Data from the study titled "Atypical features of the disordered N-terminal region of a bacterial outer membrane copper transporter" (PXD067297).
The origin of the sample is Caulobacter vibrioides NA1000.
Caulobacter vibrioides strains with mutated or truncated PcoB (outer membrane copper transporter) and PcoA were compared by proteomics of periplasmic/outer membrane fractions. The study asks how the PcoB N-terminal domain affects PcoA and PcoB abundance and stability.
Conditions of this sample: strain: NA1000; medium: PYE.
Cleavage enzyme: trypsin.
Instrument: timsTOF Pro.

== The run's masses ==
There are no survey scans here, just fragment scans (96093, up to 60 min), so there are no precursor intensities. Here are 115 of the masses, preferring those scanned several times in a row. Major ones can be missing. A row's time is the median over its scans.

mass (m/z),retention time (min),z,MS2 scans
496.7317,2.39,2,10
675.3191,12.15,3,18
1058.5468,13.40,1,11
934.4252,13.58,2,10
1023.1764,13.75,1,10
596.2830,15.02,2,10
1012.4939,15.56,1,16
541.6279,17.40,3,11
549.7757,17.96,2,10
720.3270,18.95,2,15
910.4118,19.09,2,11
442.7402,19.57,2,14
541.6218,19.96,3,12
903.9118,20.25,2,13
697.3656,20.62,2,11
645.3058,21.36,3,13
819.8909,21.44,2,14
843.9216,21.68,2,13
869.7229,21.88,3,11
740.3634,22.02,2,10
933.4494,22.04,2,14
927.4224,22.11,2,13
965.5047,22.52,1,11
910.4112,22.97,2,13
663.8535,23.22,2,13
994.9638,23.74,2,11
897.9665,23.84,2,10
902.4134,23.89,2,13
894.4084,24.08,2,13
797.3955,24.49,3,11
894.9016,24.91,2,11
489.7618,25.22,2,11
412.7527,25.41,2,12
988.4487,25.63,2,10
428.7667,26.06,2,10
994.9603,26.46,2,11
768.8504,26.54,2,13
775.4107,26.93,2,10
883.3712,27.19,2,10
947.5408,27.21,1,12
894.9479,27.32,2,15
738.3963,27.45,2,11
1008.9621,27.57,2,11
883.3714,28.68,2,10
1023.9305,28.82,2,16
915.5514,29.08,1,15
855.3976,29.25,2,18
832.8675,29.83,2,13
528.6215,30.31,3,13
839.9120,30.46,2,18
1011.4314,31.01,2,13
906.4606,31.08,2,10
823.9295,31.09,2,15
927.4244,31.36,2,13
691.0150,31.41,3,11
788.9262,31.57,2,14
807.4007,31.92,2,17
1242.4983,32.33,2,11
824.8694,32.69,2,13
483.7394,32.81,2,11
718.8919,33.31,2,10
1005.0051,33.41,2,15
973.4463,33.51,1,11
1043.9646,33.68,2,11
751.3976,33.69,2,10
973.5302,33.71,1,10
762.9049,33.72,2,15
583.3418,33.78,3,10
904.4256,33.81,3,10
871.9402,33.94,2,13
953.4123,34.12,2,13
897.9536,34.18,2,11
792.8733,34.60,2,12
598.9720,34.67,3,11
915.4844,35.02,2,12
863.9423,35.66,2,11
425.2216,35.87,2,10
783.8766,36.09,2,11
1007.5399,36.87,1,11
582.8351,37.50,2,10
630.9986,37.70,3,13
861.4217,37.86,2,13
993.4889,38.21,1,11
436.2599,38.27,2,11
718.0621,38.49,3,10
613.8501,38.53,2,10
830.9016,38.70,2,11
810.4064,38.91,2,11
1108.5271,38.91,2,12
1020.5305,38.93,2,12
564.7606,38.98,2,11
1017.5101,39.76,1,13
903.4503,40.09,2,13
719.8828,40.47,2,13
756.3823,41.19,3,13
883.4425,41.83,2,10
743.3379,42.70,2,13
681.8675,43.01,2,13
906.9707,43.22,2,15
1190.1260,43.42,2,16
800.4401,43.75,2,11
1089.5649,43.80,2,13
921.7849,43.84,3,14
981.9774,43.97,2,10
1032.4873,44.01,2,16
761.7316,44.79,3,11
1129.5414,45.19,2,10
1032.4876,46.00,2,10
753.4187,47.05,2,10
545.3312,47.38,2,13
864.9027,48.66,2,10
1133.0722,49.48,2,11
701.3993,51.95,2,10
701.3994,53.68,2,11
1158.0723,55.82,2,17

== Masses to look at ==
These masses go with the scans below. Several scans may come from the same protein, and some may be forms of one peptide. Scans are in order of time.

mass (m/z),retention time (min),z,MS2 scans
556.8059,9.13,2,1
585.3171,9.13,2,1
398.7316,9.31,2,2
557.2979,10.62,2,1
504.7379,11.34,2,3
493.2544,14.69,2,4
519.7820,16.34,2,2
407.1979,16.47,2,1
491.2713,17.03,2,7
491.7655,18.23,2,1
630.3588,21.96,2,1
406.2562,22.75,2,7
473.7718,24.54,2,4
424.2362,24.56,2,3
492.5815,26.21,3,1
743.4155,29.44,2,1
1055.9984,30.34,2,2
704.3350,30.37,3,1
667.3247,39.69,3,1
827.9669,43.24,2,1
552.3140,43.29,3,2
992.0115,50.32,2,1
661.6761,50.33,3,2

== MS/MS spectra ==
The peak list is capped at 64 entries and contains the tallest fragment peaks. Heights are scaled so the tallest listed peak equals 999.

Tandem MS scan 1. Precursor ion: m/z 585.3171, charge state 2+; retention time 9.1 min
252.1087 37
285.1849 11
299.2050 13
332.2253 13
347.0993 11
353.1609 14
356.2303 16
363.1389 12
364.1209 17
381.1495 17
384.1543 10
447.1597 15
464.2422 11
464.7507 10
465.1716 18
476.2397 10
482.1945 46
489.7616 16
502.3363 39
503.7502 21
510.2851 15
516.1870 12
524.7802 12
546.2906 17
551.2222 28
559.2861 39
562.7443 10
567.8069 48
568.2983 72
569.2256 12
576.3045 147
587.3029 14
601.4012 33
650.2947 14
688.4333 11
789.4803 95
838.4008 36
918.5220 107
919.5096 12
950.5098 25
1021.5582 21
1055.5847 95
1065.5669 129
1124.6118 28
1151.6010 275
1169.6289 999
Ion assignments: {"332.2253": "y2", "502.3363": "y4", "601.4012": "y5", "688.4333": "y6", "789.4803": "y7", "918.5220": "y8", "1055.5847": "y9", "252.1087": "b2", "381.1495": "b3", "482.1945": "b4", "569.2256": "b5", "838.4008": "b8", "363.1389": "b3-H2O", "364.1209": "b3-NH3", "465.1716": "b4-NH3", "551.2222": "b5-H2O", "650.2947": "b6-H2O", "503.7502": "b9-NH3(2+)", "353.1609": "a3", "576.3045": "prec-H2O(2+)", "1169.6289": "prec", "356.2303": "int(GLK(cam))"}
Best candidate: NHETSVGLK(cam)K (more likely than not); or NHETSVGLKK(cam) (less likely)
Source protein: Large ribosomal subunit protein bL25 (rplY, B8GZU9), if the peptide is right

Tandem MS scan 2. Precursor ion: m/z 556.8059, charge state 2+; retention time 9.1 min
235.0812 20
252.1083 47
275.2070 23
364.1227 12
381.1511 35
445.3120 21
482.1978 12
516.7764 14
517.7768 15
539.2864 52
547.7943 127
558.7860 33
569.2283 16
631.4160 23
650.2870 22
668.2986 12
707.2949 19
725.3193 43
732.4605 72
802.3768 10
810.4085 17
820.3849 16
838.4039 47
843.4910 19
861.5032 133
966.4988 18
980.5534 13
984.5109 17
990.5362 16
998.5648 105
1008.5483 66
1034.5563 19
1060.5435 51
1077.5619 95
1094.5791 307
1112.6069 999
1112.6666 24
Ion assignments: {"275.2070": "y2", "445.3120": "y4", "631.4160": "y6", "732.4605": "y7", "861.5032": "y8", "998.5648": "y9", "252.1083": "b2", "381.1511": "b3", "482.1978": "b4", "569.2283": "b5", "668.2986": "b6", "725.3193": "b7", "838.4039": "b8", "966.4988": "b9", "843.4910": "y8-H2O", "980.5534": "y9-H2O", "235.0812": "b2-NH3", "364.1227": "b3-NH3", "650.2870": "b6-H2O", "810.4085": "a8", "1112.6069": "prec"}
Best candidate: NHETSVGLKK (almost certain)
Source protein: Large ribosomal subunit protein bL25 (rplY, B8GZU9)

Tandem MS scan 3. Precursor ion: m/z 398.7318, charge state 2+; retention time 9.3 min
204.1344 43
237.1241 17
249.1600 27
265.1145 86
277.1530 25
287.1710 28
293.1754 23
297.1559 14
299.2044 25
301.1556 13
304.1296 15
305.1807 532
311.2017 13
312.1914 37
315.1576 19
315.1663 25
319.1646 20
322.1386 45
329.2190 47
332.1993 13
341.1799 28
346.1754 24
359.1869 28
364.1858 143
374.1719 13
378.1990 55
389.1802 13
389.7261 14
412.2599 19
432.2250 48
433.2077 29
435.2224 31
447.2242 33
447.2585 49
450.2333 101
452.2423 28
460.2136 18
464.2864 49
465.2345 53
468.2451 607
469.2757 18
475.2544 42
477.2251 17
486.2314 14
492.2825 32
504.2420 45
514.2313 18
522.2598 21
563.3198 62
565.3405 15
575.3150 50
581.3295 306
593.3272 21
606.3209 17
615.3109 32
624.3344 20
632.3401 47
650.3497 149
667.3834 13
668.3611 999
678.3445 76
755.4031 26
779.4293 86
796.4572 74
Ion assignments: {"204.1344": "y2", "305.1807": "y3", "468.2451": "y4", "581.3295": "y5", "668.3611": "y6", "329.2190": "b3", "492.2825": "b4", "593.3272": "b5", "650.3497": "b6", "287.1710": "y3-H2O", "450.2333": "y4-H2O", "563.3198": "y5-H2O", "312.1914": "b3-NH3", "475.2544": "b4-NH3", "575.3150": "b5-H2O", "632.3401": "b6-H2O", "464.2864": "a4", "389.7261": "prec-H2O(2+)", "796.4572": "prec", "249.1600": "int(LY-CO)", "277.1530": "int(LY)", "304.1296": "int(YTG-H2O)", "322.1386": "int(YTG)", "346.1754": "int(SLY-H2O)", "364.1858": "int(SLY)", "378.1990": "int(LYT)", "435.2224": "int(LYTG)", "465.2345": "int(SLYT)"}
Best candidate: KSLYTGK (almost certain)
Source protein: Large ribosomal subunit protein bL25 (rplY, B8GZU9)

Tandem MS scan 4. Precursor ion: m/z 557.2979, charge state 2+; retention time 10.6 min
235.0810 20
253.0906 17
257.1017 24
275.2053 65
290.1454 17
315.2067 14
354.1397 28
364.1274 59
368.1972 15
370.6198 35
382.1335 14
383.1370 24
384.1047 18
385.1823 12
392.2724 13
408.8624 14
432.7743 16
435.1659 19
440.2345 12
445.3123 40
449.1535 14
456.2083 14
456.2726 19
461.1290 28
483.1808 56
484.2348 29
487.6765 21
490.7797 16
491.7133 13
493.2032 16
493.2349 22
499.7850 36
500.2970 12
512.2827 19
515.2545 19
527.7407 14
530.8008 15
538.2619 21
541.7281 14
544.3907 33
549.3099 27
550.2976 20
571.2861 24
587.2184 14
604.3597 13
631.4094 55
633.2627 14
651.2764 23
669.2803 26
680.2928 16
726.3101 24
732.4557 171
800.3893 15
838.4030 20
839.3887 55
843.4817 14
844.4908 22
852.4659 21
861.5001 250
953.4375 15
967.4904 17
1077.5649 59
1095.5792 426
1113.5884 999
Relative to scan 2, this peptide measures about 0.98 Da heavier. Recurring here: that scan's y2, y4, y6, y7 and y8. Moved by the same mass: that scan's b2 to 253.0906, b3 to 382.1335, b4 to 483.1808, b6 to 669.2803, b7 to 726.3101.
Ion assignments: {"275.2053": "y2", "445.3123": "y4", "544.3907": "y5", "631.4094": "y6", "732.4557": "y7", "861.5001": "y8", "499.7850": "y9(2+)", "253.0906": "b2", "382.1335": "b3", "483.1808": "b4", "669.2803": "b6", "726.3101": "b7", "839.3887": "b8", "967.4904": "b9", "843.4817": "y8-H2O", "844.4908": "y8-NH3", "490.7797": "y9-H2O(2+)", "235.0810": "b2-H2O", "364.1274": "b3-H2O", "651.2764": "b6-H2O", "354.1397": "a3", "1113.5884": "prec"}
Best candidate: N(deam)HETSVGLKK (almost certain)
Source protein: Large ribosomal subunit protein bL25 (rplY, B8GZU9)

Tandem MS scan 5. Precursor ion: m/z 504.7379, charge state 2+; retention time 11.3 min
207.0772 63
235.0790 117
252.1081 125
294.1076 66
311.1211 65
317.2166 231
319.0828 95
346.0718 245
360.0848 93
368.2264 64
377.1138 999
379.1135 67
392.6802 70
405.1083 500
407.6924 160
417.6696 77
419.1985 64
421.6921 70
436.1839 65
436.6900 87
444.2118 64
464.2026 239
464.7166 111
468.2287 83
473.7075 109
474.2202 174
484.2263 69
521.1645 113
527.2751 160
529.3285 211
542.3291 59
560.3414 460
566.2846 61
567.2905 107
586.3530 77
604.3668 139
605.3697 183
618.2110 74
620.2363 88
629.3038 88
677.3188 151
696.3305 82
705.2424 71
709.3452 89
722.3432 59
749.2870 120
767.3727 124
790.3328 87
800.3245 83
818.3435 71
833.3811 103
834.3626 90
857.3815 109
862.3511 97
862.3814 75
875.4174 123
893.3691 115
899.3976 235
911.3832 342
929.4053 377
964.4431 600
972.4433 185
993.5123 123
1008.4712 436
Ion assignments: {"317.2166": "y3", "604.3668": "y6", "252.1081": "b2", "405.1083": "b3", "749.2870": "b7", "862.3511": "b8", "586.3530": "y6-H2O", "235.0790": "b2-NH3", "377.1138": "a3", "834.3626": "a8", "1008.4712": "prec"}
Best candidate: NHETSVGLK with an aluminium ion in place of three protons (+23.958 Da); the site is not settled (highly likely)
Source protein: Large ribosomal subunit protein bL25 (rplY, B8GZU9)

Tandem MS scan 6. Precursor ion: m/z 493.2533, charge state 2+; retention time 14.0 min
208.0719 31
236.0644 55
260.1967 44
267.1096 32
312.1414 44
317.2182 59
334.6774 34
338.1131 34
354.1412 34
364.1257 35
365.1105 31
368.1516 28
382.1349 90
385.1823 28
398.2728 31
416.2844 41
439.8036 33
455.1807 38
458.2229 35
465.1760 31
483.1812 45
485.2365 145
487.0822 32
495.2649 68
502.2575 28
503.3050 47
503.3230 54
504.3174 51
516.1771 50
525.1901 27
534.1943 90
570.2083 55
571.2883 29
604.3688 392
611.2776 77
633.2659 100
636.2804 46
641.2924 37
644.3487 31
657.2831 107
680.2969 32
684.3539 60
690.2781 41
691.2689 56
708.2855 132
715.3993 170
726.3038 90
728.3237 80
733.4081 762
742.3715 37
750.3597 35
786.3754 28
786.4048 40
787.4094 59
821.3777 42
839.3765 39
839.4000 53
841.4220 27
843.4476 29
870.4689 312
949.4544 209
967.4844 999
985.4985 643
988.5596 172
Against scan 4, the neutral mass is about 128.09 Da lighter. The peaks in common include scan 4's b3, b4, b7 and b8. Shifted by that mass: scan 4's y4 to 317.2182 (y3 here), y6 to 503.3230 (y5 here), y7 to 604.3688 (y6 here), y8 to 733.4081 (y7 here).
Ion assignments: {"260.1967": "y2", "317.2182": "y3", "416.2844": "y4", "503.3230": "y5", "604.3688": "y6", "733.4081": "y7", "870.4689": "y8", "382.1349": "b3", "483.1812": "b4", "570.2083": "b5", "726.3038": "b7", "839.4000": "b8", "398.2728": "y4-H2O", "715.3993": "y7-H2O", "236.0644": "b2-NH3", "364.1257": "b3-H2O", "365.1105": "b3-NH3", "465.1760": "b4-H2O", "708.2855": "b7-H2O", "821.3777": "b8-H2O", "354.1412": "a3", "985.4985": "prec"}
Best candidate: N(deam)HETSVGLK (almost certain)
Source protein: Large ribosomal subunit protein bL25 (rplY, B8GZU9)

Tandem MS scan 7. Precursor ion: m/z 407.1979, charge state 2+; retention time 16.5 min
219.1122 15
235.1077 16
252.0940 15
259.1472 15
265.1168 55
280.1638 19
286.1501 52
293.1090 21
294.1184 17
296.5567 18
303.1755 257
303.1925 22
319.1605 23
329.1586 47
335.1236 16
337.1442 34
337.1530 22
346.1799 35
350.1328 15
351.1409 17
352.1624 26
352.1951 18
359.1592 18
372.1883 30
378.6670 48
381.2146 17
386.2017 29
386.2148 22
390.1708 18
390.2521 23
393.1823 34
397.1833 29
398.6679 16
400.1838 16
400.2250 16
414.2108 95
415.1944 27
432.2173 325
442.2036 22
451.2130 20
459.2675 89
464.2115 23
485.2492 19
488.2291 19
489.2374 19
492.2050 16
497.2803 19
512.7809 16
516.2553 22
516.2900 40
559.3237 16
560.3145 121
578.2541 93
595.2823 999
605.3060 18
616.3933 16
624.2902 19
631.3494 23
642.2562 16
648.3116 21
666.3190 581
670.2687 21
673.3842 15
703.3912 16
Ion assignments: {"303.1755": "y3", "432.2173": "y4", "595.2823": "y5", "666.3190": "y6", "219.1122": "b2", "286.1501": "y3-NH3", "414.2108": "y4-H2O", "415.1944": "y4-NH3", "578.2541": "y5-NH3", "648.3116": "y6-H2O", "235.1077": "int(AY)", "350.1328": "int(YEG)"}
Best candidate: FAYEGAR (almost certain)
Source protein: Outer membrane protein oprM (CCNA_03299, A0A0H3CB93)

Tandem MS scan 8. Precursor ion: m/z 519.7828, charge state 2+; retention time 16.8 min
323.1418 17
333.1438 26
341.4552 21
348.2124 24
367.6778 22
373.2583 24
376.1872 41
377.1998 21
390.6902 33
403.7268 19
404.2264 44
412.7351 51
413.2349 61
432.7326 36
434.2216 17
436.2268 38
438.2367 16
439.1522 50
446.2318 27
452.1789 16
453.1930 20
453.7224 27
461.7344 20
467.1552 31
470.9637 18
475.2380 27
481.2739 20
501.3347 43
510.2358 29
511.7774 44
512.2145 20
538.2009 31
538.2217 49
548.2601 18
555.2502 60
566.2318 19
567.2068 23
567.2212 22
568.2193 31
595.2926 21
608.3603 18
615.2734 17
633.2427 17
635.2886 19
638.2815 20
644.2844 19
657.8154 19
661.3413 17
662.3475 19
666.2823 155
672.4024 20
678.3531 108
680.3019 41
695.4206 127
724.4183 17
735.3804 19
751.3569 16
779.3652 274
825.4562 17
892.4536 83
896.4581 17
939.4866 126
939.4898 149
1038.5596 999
Ion assignments: {"501.3347": "y4", "695.4206": "y5", "348.2124": "y5(2+)", "412.7351": "y6(2+)", "939.4898": "y7", "538.2217": "b4", "666.2823": "b5", "779.3652": "b6", "892.4536": "b7", "403.7268": "y6-H2O(2+)", "404.2264": "y6-NH3(2+)", "461.7344": "y7-NH3(2+)", "1038.5596": "prec", "436.2268": "int(H(cam)QL)"}
Best candidate: VDEH(cam)QLIK (more likely than not)
Source protein: Large ribosomal subunit protein bL25 (rplY, B8GZU9), if the peptide is right

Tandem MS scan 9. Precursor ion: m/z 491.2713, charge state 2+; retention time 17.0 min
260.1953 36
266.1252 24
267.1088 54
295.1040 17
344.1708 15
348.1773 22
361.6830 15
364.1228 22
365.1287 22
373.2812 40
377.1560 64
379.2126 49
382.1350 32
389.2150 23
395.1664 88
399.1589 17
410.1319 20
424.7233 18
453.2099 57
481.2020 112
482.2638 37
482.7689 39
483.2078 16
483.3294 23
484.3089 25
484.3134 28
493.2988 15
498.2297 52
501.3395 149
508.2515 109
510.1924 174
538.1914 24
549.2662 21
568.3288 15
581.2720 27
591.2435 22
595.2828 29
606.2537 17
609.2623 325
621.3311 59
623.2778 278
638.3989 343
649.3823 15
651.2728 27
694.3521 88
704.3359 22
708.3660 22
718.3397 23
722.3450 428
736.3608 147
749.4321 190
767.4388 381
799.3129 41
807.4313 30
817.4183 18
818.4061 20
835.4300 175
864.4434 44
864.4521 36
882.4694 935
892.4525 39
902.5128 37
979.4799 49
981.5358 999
Ion assignments: {"260.1953": "y2", "373.2812": "y3", "501.3395": "y4", "638.3989": "y5", "767.4388": "y6", "882.4694": "y7", "481.2020": "b4", "609.2623": "b5", "722.3450": "b6", "835.4300": "b7", "483.3294": "y4-H2O", "484.3134": "y4-NH3", "749.4321": "y6-H2O", "864.4521": "y7-H2O", "704.3359": "b6-H2O", "817.4183": "b7-H2O", "818.4061": "b7-NH3", "453.2099": "a4", "694.3521": "a6", "807.4313": "a7", "482.2638": "prec-H2O(2+)", "981.5358": "prec", "266.1252": "int(HQ)", "267.1088": "int(EH)", "364.1228": "int(DEH-H2O)", "377.1560": "int(EHQ-H2O)", "382.1350": "int(DEH)", "395.1664": "int(EHQ)", "508.2515": "int(EHQL)", "510.1924": "int(DEHQ)", "482.7689": "prec-H2O(2+) iso1"}
Best candidate: VDEHQLIK (almost certain)
Source protein: Large ribosomal subunit protein bL25 (rplY, B8GZU9)

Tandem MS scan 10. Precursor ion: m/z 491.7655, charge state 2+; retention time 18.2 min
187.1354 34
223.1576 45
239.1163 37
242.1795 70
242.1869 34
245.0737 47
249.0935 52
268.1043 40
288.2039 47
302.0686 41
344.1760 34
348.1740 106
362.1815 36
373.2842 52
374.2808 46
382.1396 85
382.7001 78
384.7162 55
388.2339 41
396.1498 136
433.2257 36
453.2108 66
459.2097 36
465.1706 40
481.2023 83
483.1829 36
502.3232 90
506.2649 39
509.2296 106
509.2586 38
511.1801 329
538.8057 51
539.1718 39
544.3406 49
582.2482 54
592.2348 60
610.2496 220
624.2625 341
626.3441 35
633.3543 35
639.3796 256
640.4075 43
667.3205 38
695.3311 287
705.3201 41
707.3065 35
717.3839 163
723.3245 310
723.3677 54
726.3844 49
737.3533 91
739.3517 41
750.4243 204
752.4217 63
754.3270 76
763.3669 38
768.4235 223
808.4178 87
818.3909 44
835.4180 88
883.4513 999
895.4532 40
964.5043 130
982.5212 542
Relative to scan 9, the neutral mass is about 0.99 Da heavier. The peaks in common include that scan's b4 and y3. Shifted by that mass: that scan's b5 to 610.2496, b6 to 723.3245, y4 to 502.3232, y5 to 639.3796, y6 to 768.4235.
Ion assignments: {"373.2842": "y3", "502.3232": "y4", "639.3796": "y5", "768.4235": "y6", "384.7162": "y6(2+)", "883.4513": "y7", "481.2023": "b4", "610.2496": "b5", "723.3245": "b6", "242.1869": "y2-H2O", "750.4243": "y6-H2O", "433.2257": "y7-H2O(2+)", "592.2348": "b5-H2O", "705.3201": "b6-H2O", "818.3909": "b7-H2O", "453.2108": "a4", "582.2482": "a5", "695.3311": "a6", "982.5212": "prec", "396.1498": "int(EHQ(deam))", "511.1801": "int(DEHQ(deam))"}
Best candidate: VDEHQ(deam)LIK (almost certain)
Source protein: Large ribosomal subunit protein bL25 (rplY, B8GZU9)

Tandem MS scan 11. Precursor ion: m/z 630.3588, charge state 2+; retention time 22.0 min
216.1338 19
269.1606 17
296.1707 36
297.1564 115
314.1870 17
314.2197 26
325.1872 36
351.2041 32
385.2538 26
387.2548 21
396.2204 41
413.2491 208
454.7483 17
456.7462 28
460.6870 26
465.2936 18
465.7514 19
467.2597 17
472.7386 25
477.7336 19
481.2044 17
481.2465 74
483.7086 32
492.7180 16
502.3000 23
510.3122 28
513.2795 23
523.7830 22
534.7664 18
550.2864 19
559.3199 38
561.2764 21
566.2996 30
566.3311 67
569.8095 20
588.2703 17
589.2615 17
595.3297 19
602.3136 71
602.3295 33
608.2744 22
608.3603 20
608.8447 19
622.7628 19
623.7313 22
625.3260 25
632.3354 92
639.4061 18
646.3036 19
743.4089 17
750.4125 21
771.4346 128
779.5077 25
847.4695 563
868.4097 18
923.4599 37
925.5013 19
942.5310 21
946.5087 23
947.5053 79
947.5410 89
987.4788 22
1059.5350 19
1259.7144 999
Ion assignments: {"481.2465": "y5", "750.4125": "y8", "847.4695": "y9", "566.3311": "y11(2+)", "314.1870": "b3", "413.2491": "b4", "510.3122": "b5", "942.5310": "b9", "296.1707": "b3-H2O", "297.1564": "b3-NH3", "396.2204": "b4-NH3", "325.1872": "b7-NH3(2+)", "925.5013": "b9-NH3", "385.2538": "a4", "1259.7144": "prec"}
Best candidate: AGK(cam)VPGVLYGGGK (about even); or (cam)-AGKVPGVLYGGGK (less likely)
Source protein: Large ribosomal subunit protein bL25 (rplY, B8GZU9), if the peptide is right

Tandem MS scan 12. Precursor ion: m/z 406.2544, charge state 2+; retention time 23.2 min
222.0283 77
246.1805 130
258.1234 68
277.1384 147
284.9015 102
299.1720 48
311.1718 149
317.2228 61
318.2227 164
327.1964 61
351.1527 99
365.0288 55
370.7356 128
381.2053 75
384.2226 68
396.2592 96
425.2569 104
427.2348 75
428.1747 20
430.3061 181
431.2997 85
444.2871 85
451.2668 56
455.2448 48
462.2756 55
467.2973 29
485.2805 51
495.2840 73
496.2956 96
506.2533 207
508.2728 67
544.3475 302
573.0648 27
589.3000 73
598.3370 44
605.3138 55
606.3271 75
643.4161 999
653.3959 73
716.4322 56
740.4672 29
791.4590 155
Ion assignments: {"246.1805": "y2", "317.2228": "y3", "430.3061": "y4", "544.3475": "y5", "643.4161": "y6", "740.4672": "y7", "370.7356": "y7(2+)", "495.2840": "b5", "467.2973": "a5", "299.1720": "int(NIA)", "311.1718": "int(PVN)"}
Best candidate: APVNIAVK (almost certain)
Source protein: Large ribosomal subunit protein bL25 (rplY, B8GZU9)

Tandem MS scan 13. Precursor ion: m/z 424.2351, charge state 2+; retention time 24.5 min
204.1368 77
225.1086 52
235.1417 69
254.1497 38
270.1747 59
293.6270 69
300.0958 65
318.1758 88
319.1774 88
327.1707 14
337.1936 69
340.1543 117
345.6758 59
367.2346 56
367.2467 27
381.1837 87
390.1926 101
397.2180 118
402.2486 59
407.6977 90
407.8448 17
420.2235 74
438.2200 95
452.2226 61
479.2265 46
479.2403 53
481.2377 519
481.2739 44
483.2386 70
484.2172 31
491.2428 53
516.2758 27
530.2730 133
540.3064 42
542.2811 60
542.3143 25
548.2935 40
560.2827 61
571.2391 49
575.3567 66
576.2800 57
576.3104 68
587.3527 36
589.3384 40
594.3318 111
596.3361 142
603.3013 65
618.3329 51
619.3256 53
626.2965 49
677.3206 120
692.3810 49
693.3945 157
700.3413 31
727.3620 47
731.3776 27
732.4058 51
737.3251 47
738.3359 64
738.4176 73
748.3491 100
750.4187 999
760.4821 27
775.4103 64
Ion assignments: {"204.1368": "y2", "318.1758": "y4", "481.2377": "y5", "594.3318": "y6", "693.3945": "y7", "750.4187": "y8", "254.1497": "b3", "367.2346": "b4"}
Best candidate: PGVLYGGGK (almost certain)
Source protein: Large ribosomal subunit protein bL25 (rplY, B8GZU9)

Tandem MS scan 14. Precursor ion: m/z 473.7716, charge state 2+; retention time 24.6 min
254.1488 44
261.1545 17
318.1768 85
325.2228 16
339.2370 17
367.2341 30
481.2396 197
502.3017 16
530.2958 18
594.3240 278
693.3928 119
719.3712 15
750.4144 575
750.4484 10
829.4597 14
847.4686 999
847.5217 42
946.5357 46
Relative to scan 13, this peptide measures about 99.07 Da heavier. Shared peaks include that scan's y4, y5, y6, y7 and y8.
Ion assignments: {"261.1545": "y3", "318.1768": "y4", "481.2396": "y5", "594.3240": "y6", "693.3928": "y7", "750.4144": "y8", "847.4686": "y9", "254.1488": "b3", "946.5357": "prec", "367.2341": "int(PGVL)", "530.2958": "int(PGVLY)"}
Best candidate: VPGVLYGGGK (almost certain)
Source protein: Large ribosomal subunit protein bL25 (rplY, B8GZU9)

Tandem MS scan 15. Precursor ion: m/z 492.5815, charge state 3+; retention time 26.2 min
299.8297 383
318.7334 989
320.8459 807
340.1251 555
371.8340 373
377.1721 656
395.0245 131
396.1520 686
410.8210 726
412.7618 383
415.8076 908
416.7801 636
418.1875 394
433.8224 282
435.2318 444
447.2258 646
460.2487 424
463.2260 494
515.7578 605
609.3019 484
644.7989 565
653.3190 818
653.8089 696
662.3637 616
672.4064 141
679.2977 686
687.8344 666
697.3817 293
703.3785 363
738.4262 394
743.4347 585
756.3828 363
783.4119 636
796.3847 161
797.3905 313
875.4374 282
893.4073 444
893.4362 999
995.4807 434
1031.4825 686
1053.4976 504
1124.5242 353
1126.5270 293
Ion assignments: {"796.3847": "y7", "893.4362": "y8", "447.2258": "y8(2+)", "515.7578": "y9(2+)", "653.3190": "y11(2+)", "995.4807": "b9", "1124.5242": "b10", "463.2260": "y4-H2O", "679.2977": "y6-H2O", "875.4374": "y8-H2O", "644.7989": "y11-NH3(2+)"}
Best candidate: AVQFHPVTDEPVH (almost certain)
Source protein: Large ribosomal subunit protein bL25 (rplY, B8GZU9)

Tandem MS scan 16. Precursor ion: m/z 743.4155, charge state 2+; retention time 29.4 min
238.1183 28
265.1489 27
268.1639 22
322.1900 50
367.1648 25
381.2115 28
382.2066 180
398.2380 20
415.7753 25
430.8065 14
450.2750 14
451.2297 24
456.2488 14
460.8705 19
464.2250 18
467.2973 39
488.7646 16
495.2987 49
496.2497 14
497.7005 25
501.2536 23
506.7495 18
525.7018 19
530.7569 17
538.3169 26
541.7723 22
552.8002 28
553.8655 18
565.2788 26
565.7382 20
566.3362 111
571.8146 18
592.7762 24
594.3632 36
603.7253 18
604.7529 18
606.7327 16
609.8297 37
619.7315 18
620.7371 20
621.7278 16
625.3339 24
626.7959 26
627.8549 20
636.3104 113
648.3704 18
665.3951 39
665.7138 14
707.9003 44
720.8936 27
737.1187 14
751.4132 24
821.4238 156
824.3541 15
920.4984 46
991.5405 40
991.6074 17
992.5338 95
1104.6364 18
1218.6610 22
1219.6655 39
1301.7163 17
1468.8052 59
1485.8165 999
Against scan 12, the neutral mass is about 674.32 Da heavier. Moved by the same mass, divided by the ion's charge: that scan's y2 to 920.4984 (y7 here), y3 to 991.5405 (y8 here), y4 to 1104.6364 (y9 here), y5 to 1218.6610 (y10 here), y7(2+) to 707.9003 (y12(2+) here).
Ion assignments: {"322.1900": "y2", "451.2297": "y3", "565.2788": "y4", "636.3104": "y5", "821.4238": "y6", "920.4984": "y7", "991.5405": "y8", "1104.6364": "y9", "1218.6610": "y10", "609.8297": "y10(2+)", "707.9003": "y12(2+)", "268.1639": "b3", "382.2066": "b4", "495.2987": "b5", "566.3362": "b6", "665.3951": "b7", "648.3704": "b7-NH3", "467.2973": "a5", "1485.8165": "prec", "398.2380": "int(VNIA)", "594.3632": "int(PVNIAV)"}
Best candidate: APVNIAVK(cam)ANEFR (highly likely)
Source protein: Large ribosomal subunit protein bL25 (rplY, B8GZU9)

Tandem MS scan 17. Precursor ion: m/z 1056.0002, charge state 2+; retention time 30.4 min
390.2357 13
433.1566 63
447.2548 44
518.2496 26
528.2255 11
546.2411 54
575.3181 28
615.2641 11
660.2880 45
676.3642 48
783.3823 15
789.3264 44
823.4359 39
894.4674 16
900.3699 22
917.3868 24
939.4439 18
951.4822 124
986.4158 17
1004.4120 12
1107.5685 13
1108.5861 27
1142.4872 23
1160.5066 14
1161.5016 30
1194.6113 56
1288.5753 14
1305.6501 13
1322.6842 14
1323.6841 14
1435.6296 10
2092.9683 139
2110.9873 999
Ion assignments: {"390.2357": "y4", "447.2548": "y5", "575.3181": "y6", "676.3642": "y7", "823.4359": "y8", "894.4674": "y9", "951.4822": "y10", "1107.5685": "y12", "1194.6113": "y13", "1322.6842": "y14", "783.3823": "y16(2+)", "433.1566": "b4", "546.2411": "b5", "660.2880": "b6", "789.3264": "b7", "917.3868": "b8", "1004.4120": "b9", "1160.5066": "b11", "1288.5753": "b13", "1435.6296": "b14", "1305.6501": "y14-NH3", "939.4439": "y19-NH3(2+)", "528.2255": "b5-H2O", "900.3699": "b8-NH3", "986.4158": "b9-H2O", "1142.4872": "b11-H2O", "518.2496": "a5", "2110.9873": "prec", "1323.6841": "y14 iso1"}
Best candidate: TDTDINEQSGVGAFTQGGVSK (almost certain)
Source protein: Outer membrane protein oprM (CCNA_03299, A0A0H3CB93)

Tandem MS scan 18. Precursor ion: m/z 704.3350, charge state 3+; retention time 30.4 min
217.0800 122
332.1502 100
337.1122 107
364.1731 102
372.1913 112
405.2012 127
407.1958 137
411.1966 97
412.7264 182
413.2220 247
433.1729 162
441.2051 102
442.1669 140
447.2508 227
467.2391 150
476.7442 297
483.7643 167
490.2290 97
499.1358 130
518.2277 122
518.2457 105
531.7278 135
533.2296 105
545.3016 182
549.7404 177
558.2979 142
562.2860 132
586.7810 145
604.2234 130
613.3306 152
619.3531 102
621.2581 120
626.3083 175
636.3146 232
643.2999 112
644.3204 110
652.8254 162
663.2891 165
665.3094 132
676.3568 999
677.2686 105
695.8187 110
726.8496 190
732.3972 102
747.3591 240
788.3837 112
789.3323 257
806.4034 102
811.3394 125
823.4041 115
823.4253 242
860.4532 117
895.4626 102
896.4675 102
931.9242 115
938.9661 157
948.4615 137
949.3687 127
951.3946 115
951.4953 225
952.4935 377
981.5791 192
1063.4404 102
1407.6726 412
Same neutral mass as scan 17, in a different charge state and at about the same time. Shared peaks include scan 17's b7, y5, y7, y8 and y10.
Ion assignments: {"447.2508": "y5", "676.3568": "y7", "823.4253": "y8", "951.4953": "y10", "217.0800": "b2", "789.3323": "b7", "806.4034": "y8-NH3", "467.2391": "y10-H2O(2+)", "652.8254": "y14-H2O(2+)"}
Best candidate: TDTDINEQSGVGAFTQGGVSK (highly likely)
Source protein: Outer membrane protein oprM (CCNA_03299, A0A0H3CB93)

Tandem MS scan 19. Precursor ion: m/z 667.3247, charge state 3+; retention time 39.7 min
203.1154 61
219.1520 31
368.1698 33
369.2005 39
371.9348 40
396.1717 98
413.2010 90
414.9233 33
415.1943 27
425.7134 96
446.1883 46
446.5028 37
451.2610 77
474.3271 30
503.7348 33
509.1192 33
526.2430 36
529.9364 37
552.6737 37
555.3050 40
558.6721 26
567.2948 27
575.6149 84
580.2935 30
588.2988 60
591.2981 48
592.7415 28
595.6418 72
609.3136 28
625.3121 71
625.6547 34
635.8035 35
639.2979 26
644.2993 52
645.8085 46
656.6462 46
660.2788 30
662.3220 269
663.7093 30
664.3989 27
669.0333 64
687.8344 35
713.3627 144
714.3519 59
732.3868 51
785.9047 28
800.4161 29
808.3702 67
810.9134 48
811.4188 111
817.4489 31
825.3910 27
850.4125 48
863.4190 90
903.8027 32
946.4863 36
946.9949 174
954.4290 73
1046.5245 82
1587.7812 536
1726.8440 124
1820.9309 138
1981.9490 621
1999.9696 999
Ion assignments: {"451.2610": "y3", "713.3627": "y5", "850.4125": "y6", "425.7134": "y6(2+)", "1046.5245": "y8", "588.2988": "y9(2+)", "645.8085": "y10(2+)", "1587.7812": "y13", "575.6149": "y14(3+)", "413.2010": "b3", "609.3136": "b5", "825.3910": "b7", "954.4290": "b8", "526.2430": "b9(2+)", "644.2993": "b11(2+)", "396.1717": "b3-NH3", "591.2981": "b5-H2O", "808.3702": "b7-NH3", "635.8035": "b11-NH3(2+)", "1999.9696": "prec", "639.2979": "int(PVTDEP)"}
Best candidate: QFHPVTDEPVHFDLYR (almost certain)
Source protein: Large ribosomal subunit protein bL25 (rplY, B8GZU9)

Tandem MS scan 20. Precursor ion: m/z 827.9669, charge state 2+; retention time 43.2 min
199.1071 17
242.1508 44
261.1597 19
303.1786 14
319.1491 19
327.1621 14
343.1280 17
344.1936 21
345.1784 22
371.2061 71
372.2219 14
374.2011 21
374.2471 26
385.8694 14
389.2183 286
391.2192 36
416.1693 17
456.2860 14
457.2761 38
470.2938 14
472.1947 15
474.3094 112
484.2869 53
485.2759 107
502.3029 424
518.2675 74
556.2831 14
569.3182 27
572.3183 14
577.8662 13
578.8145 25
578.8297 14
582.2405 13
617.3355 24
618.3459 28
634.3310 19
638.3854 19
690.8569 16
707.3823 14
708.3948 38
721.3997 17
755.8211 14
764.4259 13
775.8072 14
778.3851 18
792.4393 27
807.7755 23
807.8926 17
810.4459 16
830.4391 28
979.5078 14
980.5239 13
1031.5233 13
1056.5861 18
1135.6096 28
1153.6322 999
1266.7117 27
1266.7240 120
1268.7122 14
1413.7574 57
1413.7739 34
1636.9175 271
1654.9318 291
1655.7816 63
Ion assignments: {"303.1786": "y2", "518.2675": "y5", "617.3355": "y6", "1056.5861": "y10", "1153.6322": "y11", "1266.7117": "y12", "1413.7739": "y13", "707.3823": "y13(2+)", "242.1508": "b2", "389.2183": "b3", "502.3029": "b4", "1135.6096": "y11-H2O", "371.2061": "b3-H2O", "484.2869": "b4-H2O", "485.2759": "b4-NH3", "810.4459": "b7-H2O", "474.3094": "a4", "1654.9318": "prec", "199.1071": "int(TP)", "261.1597": "int(IF)"}
Best candidate: QIFIPQTPLVGSAQR (almost certain)
Source protein: Outer membrane protein oprM (CCNA_03299, A0A0H3CB93)

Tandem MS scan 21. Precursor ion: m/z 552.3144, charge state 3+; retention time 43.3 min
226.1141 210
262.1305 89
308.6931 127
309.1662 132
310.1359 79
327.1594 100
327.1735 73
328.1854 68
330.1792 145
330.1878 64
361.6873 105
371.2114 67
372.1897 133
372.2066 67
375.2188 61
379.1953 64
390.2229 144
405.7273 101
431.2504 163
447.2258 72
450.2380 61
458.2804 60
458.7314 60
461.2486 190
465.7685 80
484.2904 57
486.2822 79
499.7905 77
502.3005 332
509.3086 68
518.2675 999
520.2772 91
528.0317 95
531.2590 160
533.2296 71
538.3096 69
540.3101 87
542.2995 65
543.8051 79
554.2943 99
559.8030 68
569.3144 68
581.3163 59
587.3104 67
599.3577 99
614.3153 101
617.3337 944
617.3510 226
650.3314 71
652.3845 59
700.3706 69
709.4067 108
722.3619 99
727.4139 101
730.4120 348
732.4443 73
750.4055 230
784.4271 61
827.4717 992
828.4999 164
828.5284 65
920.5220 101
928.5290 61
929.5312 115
Same neutral mass as scan 20, at another charge and at about the same time. The peaks in common include that scan's b4, y5 and y6.
Ion assignments: {"461.2486": "y4", "518.2675": "y5", "617.3337": "y6", "309.1662": "y6(2+)", "730.4120": "y7", "827.4717": "y8", "928.5290": "y9", "502.3005": "b4", "599.3577": "b5", "727.4139": "b6", "405.7273": "y8-NH3(2+)", "520.2772": "y10-NH3(2+)", "371.2114": "b3-H2O", "372.1897": "b3-NH3", "484.2904": "b4-H2O", "709.4067": "b6-H2O"}
Best candidate: QIFIPQTPLVGSAQR (almost certain)
Source protein: Outer membrane protein oprM (CCNA_03299, A0A0H3CB93)

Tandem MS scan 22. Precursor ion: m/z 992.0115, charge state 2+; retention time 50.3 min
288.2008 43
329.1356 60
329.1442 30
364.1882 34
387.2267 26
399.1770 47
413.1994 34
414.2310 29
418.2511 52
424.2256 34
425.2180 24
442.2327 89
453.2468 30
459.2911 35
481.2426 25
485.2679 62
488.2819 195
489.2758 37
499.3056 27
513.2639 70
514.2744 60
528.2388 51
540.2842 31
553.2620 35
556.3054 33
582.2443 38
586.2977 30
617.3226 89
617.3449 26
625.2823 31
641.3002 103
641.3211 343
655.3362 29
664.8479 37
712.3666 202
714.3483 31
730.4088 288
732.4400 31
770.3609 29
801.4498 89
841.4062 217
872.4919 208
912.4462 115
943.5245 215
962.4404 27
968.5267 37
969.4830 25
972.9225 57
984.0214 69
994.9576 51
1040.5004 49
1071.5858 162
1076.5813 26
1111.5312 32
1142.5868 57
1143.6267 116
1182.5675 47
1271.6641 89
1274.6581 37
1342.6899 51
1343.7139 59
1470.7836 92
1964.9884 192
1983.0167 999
Ion assignments: {"288.2008": "y2", "488.2819": "y4", "617.3226": "y5", "730.4088": "y6", "801.4498": "y7", "872.4919": "y8", "943.5245": "y9", "1071.5858": "y10", "1271.6641": "y12", "1342.6899": "y13", "1470.7836": "y14", "329.1442": "b4", "442.2327": "b5", "513.2639": "b6", "641.3211": "b7", "712.3666": "b8", "841.4062": "b9", "912.4462": "b10", "1040.5004": "b11", "1111.5312": "b12", "1182.5675": "b13", "424.2256": "b5-H2O", "485.2679": "a6", "1983.0167": "prec"}
Best candidate: AAADLAQAEAQAAALEAELR (almost certain)
Source protein: Outer membrane protein oprM (CCNA_03299, A0A0H3CB93)

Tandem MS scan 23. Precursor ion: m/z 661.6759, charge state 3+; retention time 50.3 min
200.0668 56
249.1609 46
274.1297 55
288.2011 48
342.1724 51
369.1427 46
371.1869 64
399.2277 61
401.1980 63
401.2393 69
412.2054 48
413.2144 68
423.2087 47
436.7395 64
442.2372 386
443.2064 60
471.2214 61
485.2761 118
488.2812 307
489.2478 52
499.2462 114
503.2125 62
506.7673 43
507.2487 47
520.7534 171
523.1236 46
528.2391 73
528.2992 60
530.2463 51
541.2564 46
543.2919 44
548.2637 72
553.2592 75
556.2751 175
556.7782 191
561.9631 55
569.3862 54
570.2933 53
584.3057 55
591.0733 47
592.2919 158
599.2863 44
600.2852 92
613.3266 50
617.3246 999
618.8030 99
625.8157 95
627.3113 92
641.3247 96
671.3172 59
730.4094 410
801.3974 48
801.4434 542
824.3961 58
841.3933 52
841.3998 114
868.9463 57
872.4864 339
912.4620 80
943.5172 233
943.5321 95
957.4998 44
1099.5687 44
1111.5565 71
The same neutral mass as scan 22, at another charge and at about the same time. Shared peaks include scan 22's b9, y2, y4, y5, y6, y7, y8 and y9.
Ion assignments: {"288.2011": "y2", "488.2812": "y4", "617.3246": "y5", "730.4094": "y6", "801.4434": "y7", "872.4864": "y8", "436.7395": "y8(2+)", "943.5172": "y9", "442.2372": "b5", "641.3247": "b7", "841.3998": "b9", "1111.5565": "b12", "399.2277": "y3-H2O", "912.4620": "y18-NH3(2+)", "613.3266": "a7"}
Best candidate: AAADLAQAEAQAAALEAELR (almost certain)
Source protein: Outer membrane protein oprM (CCNA_03299, A0A0H3CB93)

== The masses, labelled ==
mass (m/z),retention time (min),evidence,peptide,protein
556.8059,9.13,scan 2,NHETSVGLKK,rplY
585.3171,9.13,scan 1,NHETSVGLK(cam)K (uncertain),"rplY, if the peptide is right"
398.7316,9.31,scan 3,KSLYTGK,rplY
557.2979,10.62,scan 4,N(deam)HETSVGLKK,rplY
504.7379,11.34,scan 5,"NHETSVGLK, carrying an aluminium ion in place of three protons (+23.958 Da) at an undetermined site",rplY
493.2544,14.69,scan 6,N(deam)HETSVGLK,rplY
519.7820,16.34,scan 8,VDEH(cam)QLIK (uncertain),"rplY, if the peptide is right"
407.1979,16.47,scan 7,FAYEGAR,Outer membrane protein oprM (A0A0H3CB93)
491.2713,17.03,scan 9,VDEHQLIK,rplY
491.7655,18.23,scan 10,VDEHQ(deam)LIK,rplY
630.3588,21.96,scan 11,AGK(cam)VPGVLYGGGK (uncertain),"rplY, if the peptide is right"
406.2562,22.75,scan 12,APVNIAVK,rplY
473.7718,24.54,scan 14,VPGVLYGGGK,rplY
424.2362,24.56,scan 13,PGVLYGGGK,rplY
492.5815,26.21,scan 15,AVQFHPVTDEPVH,rplY
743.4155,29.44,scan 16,APVNIAVK(cam)ANEFR,rplY
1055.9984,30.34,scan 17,TDTDINEQSGVGAFTQGGVSK,Outer membrane protein oprM (A0A0H3CB93)
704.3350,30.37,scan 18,TDTDINEQSGVGAFTQGGVSK,Outer membrane protein oprM (A0A0H3CB93)
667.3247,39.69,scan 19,QFHPVTDEPVHFDLYR,rplY
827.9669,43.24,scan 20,QIFIPQTPLVGSAQR,Outer membrane protein oprM (A0A0H3CB93)
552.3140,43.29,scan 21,QIFIPQTPLVGSAQR,Outer membrane protein oprM (A0A0H3CB93)
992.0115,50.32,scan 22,AAADLAQAEAQAAALEAELR,Outer membrane protein oprM (A0A0H3CB93)
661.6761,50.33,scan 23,AAADLAQAEAQAAALEAELR,Outer membrane protein oprM (A0A0H3CB93)

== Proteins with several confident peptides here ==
- Scans 2, 3, 4, 5, 6, 9, 10, 12, 13, 14, 15, 16 and 19: 10 peptides of Large ribosomal subunit protein bL25 (rplY, B8GZU9). These scans cover residues 28-57, 78-103 and 112-121 of its 197 residues. Scans 1, 8 and 11 may belong here too.
- Scans 7, 17, 18, 20, 21, 22 and 23: 4 peptides of Outer membrane protein oprM (CCNA_03299, A0A0H3CB93). These scans cover residues 114-149, 183-189 and 244-263 of its 503 residues.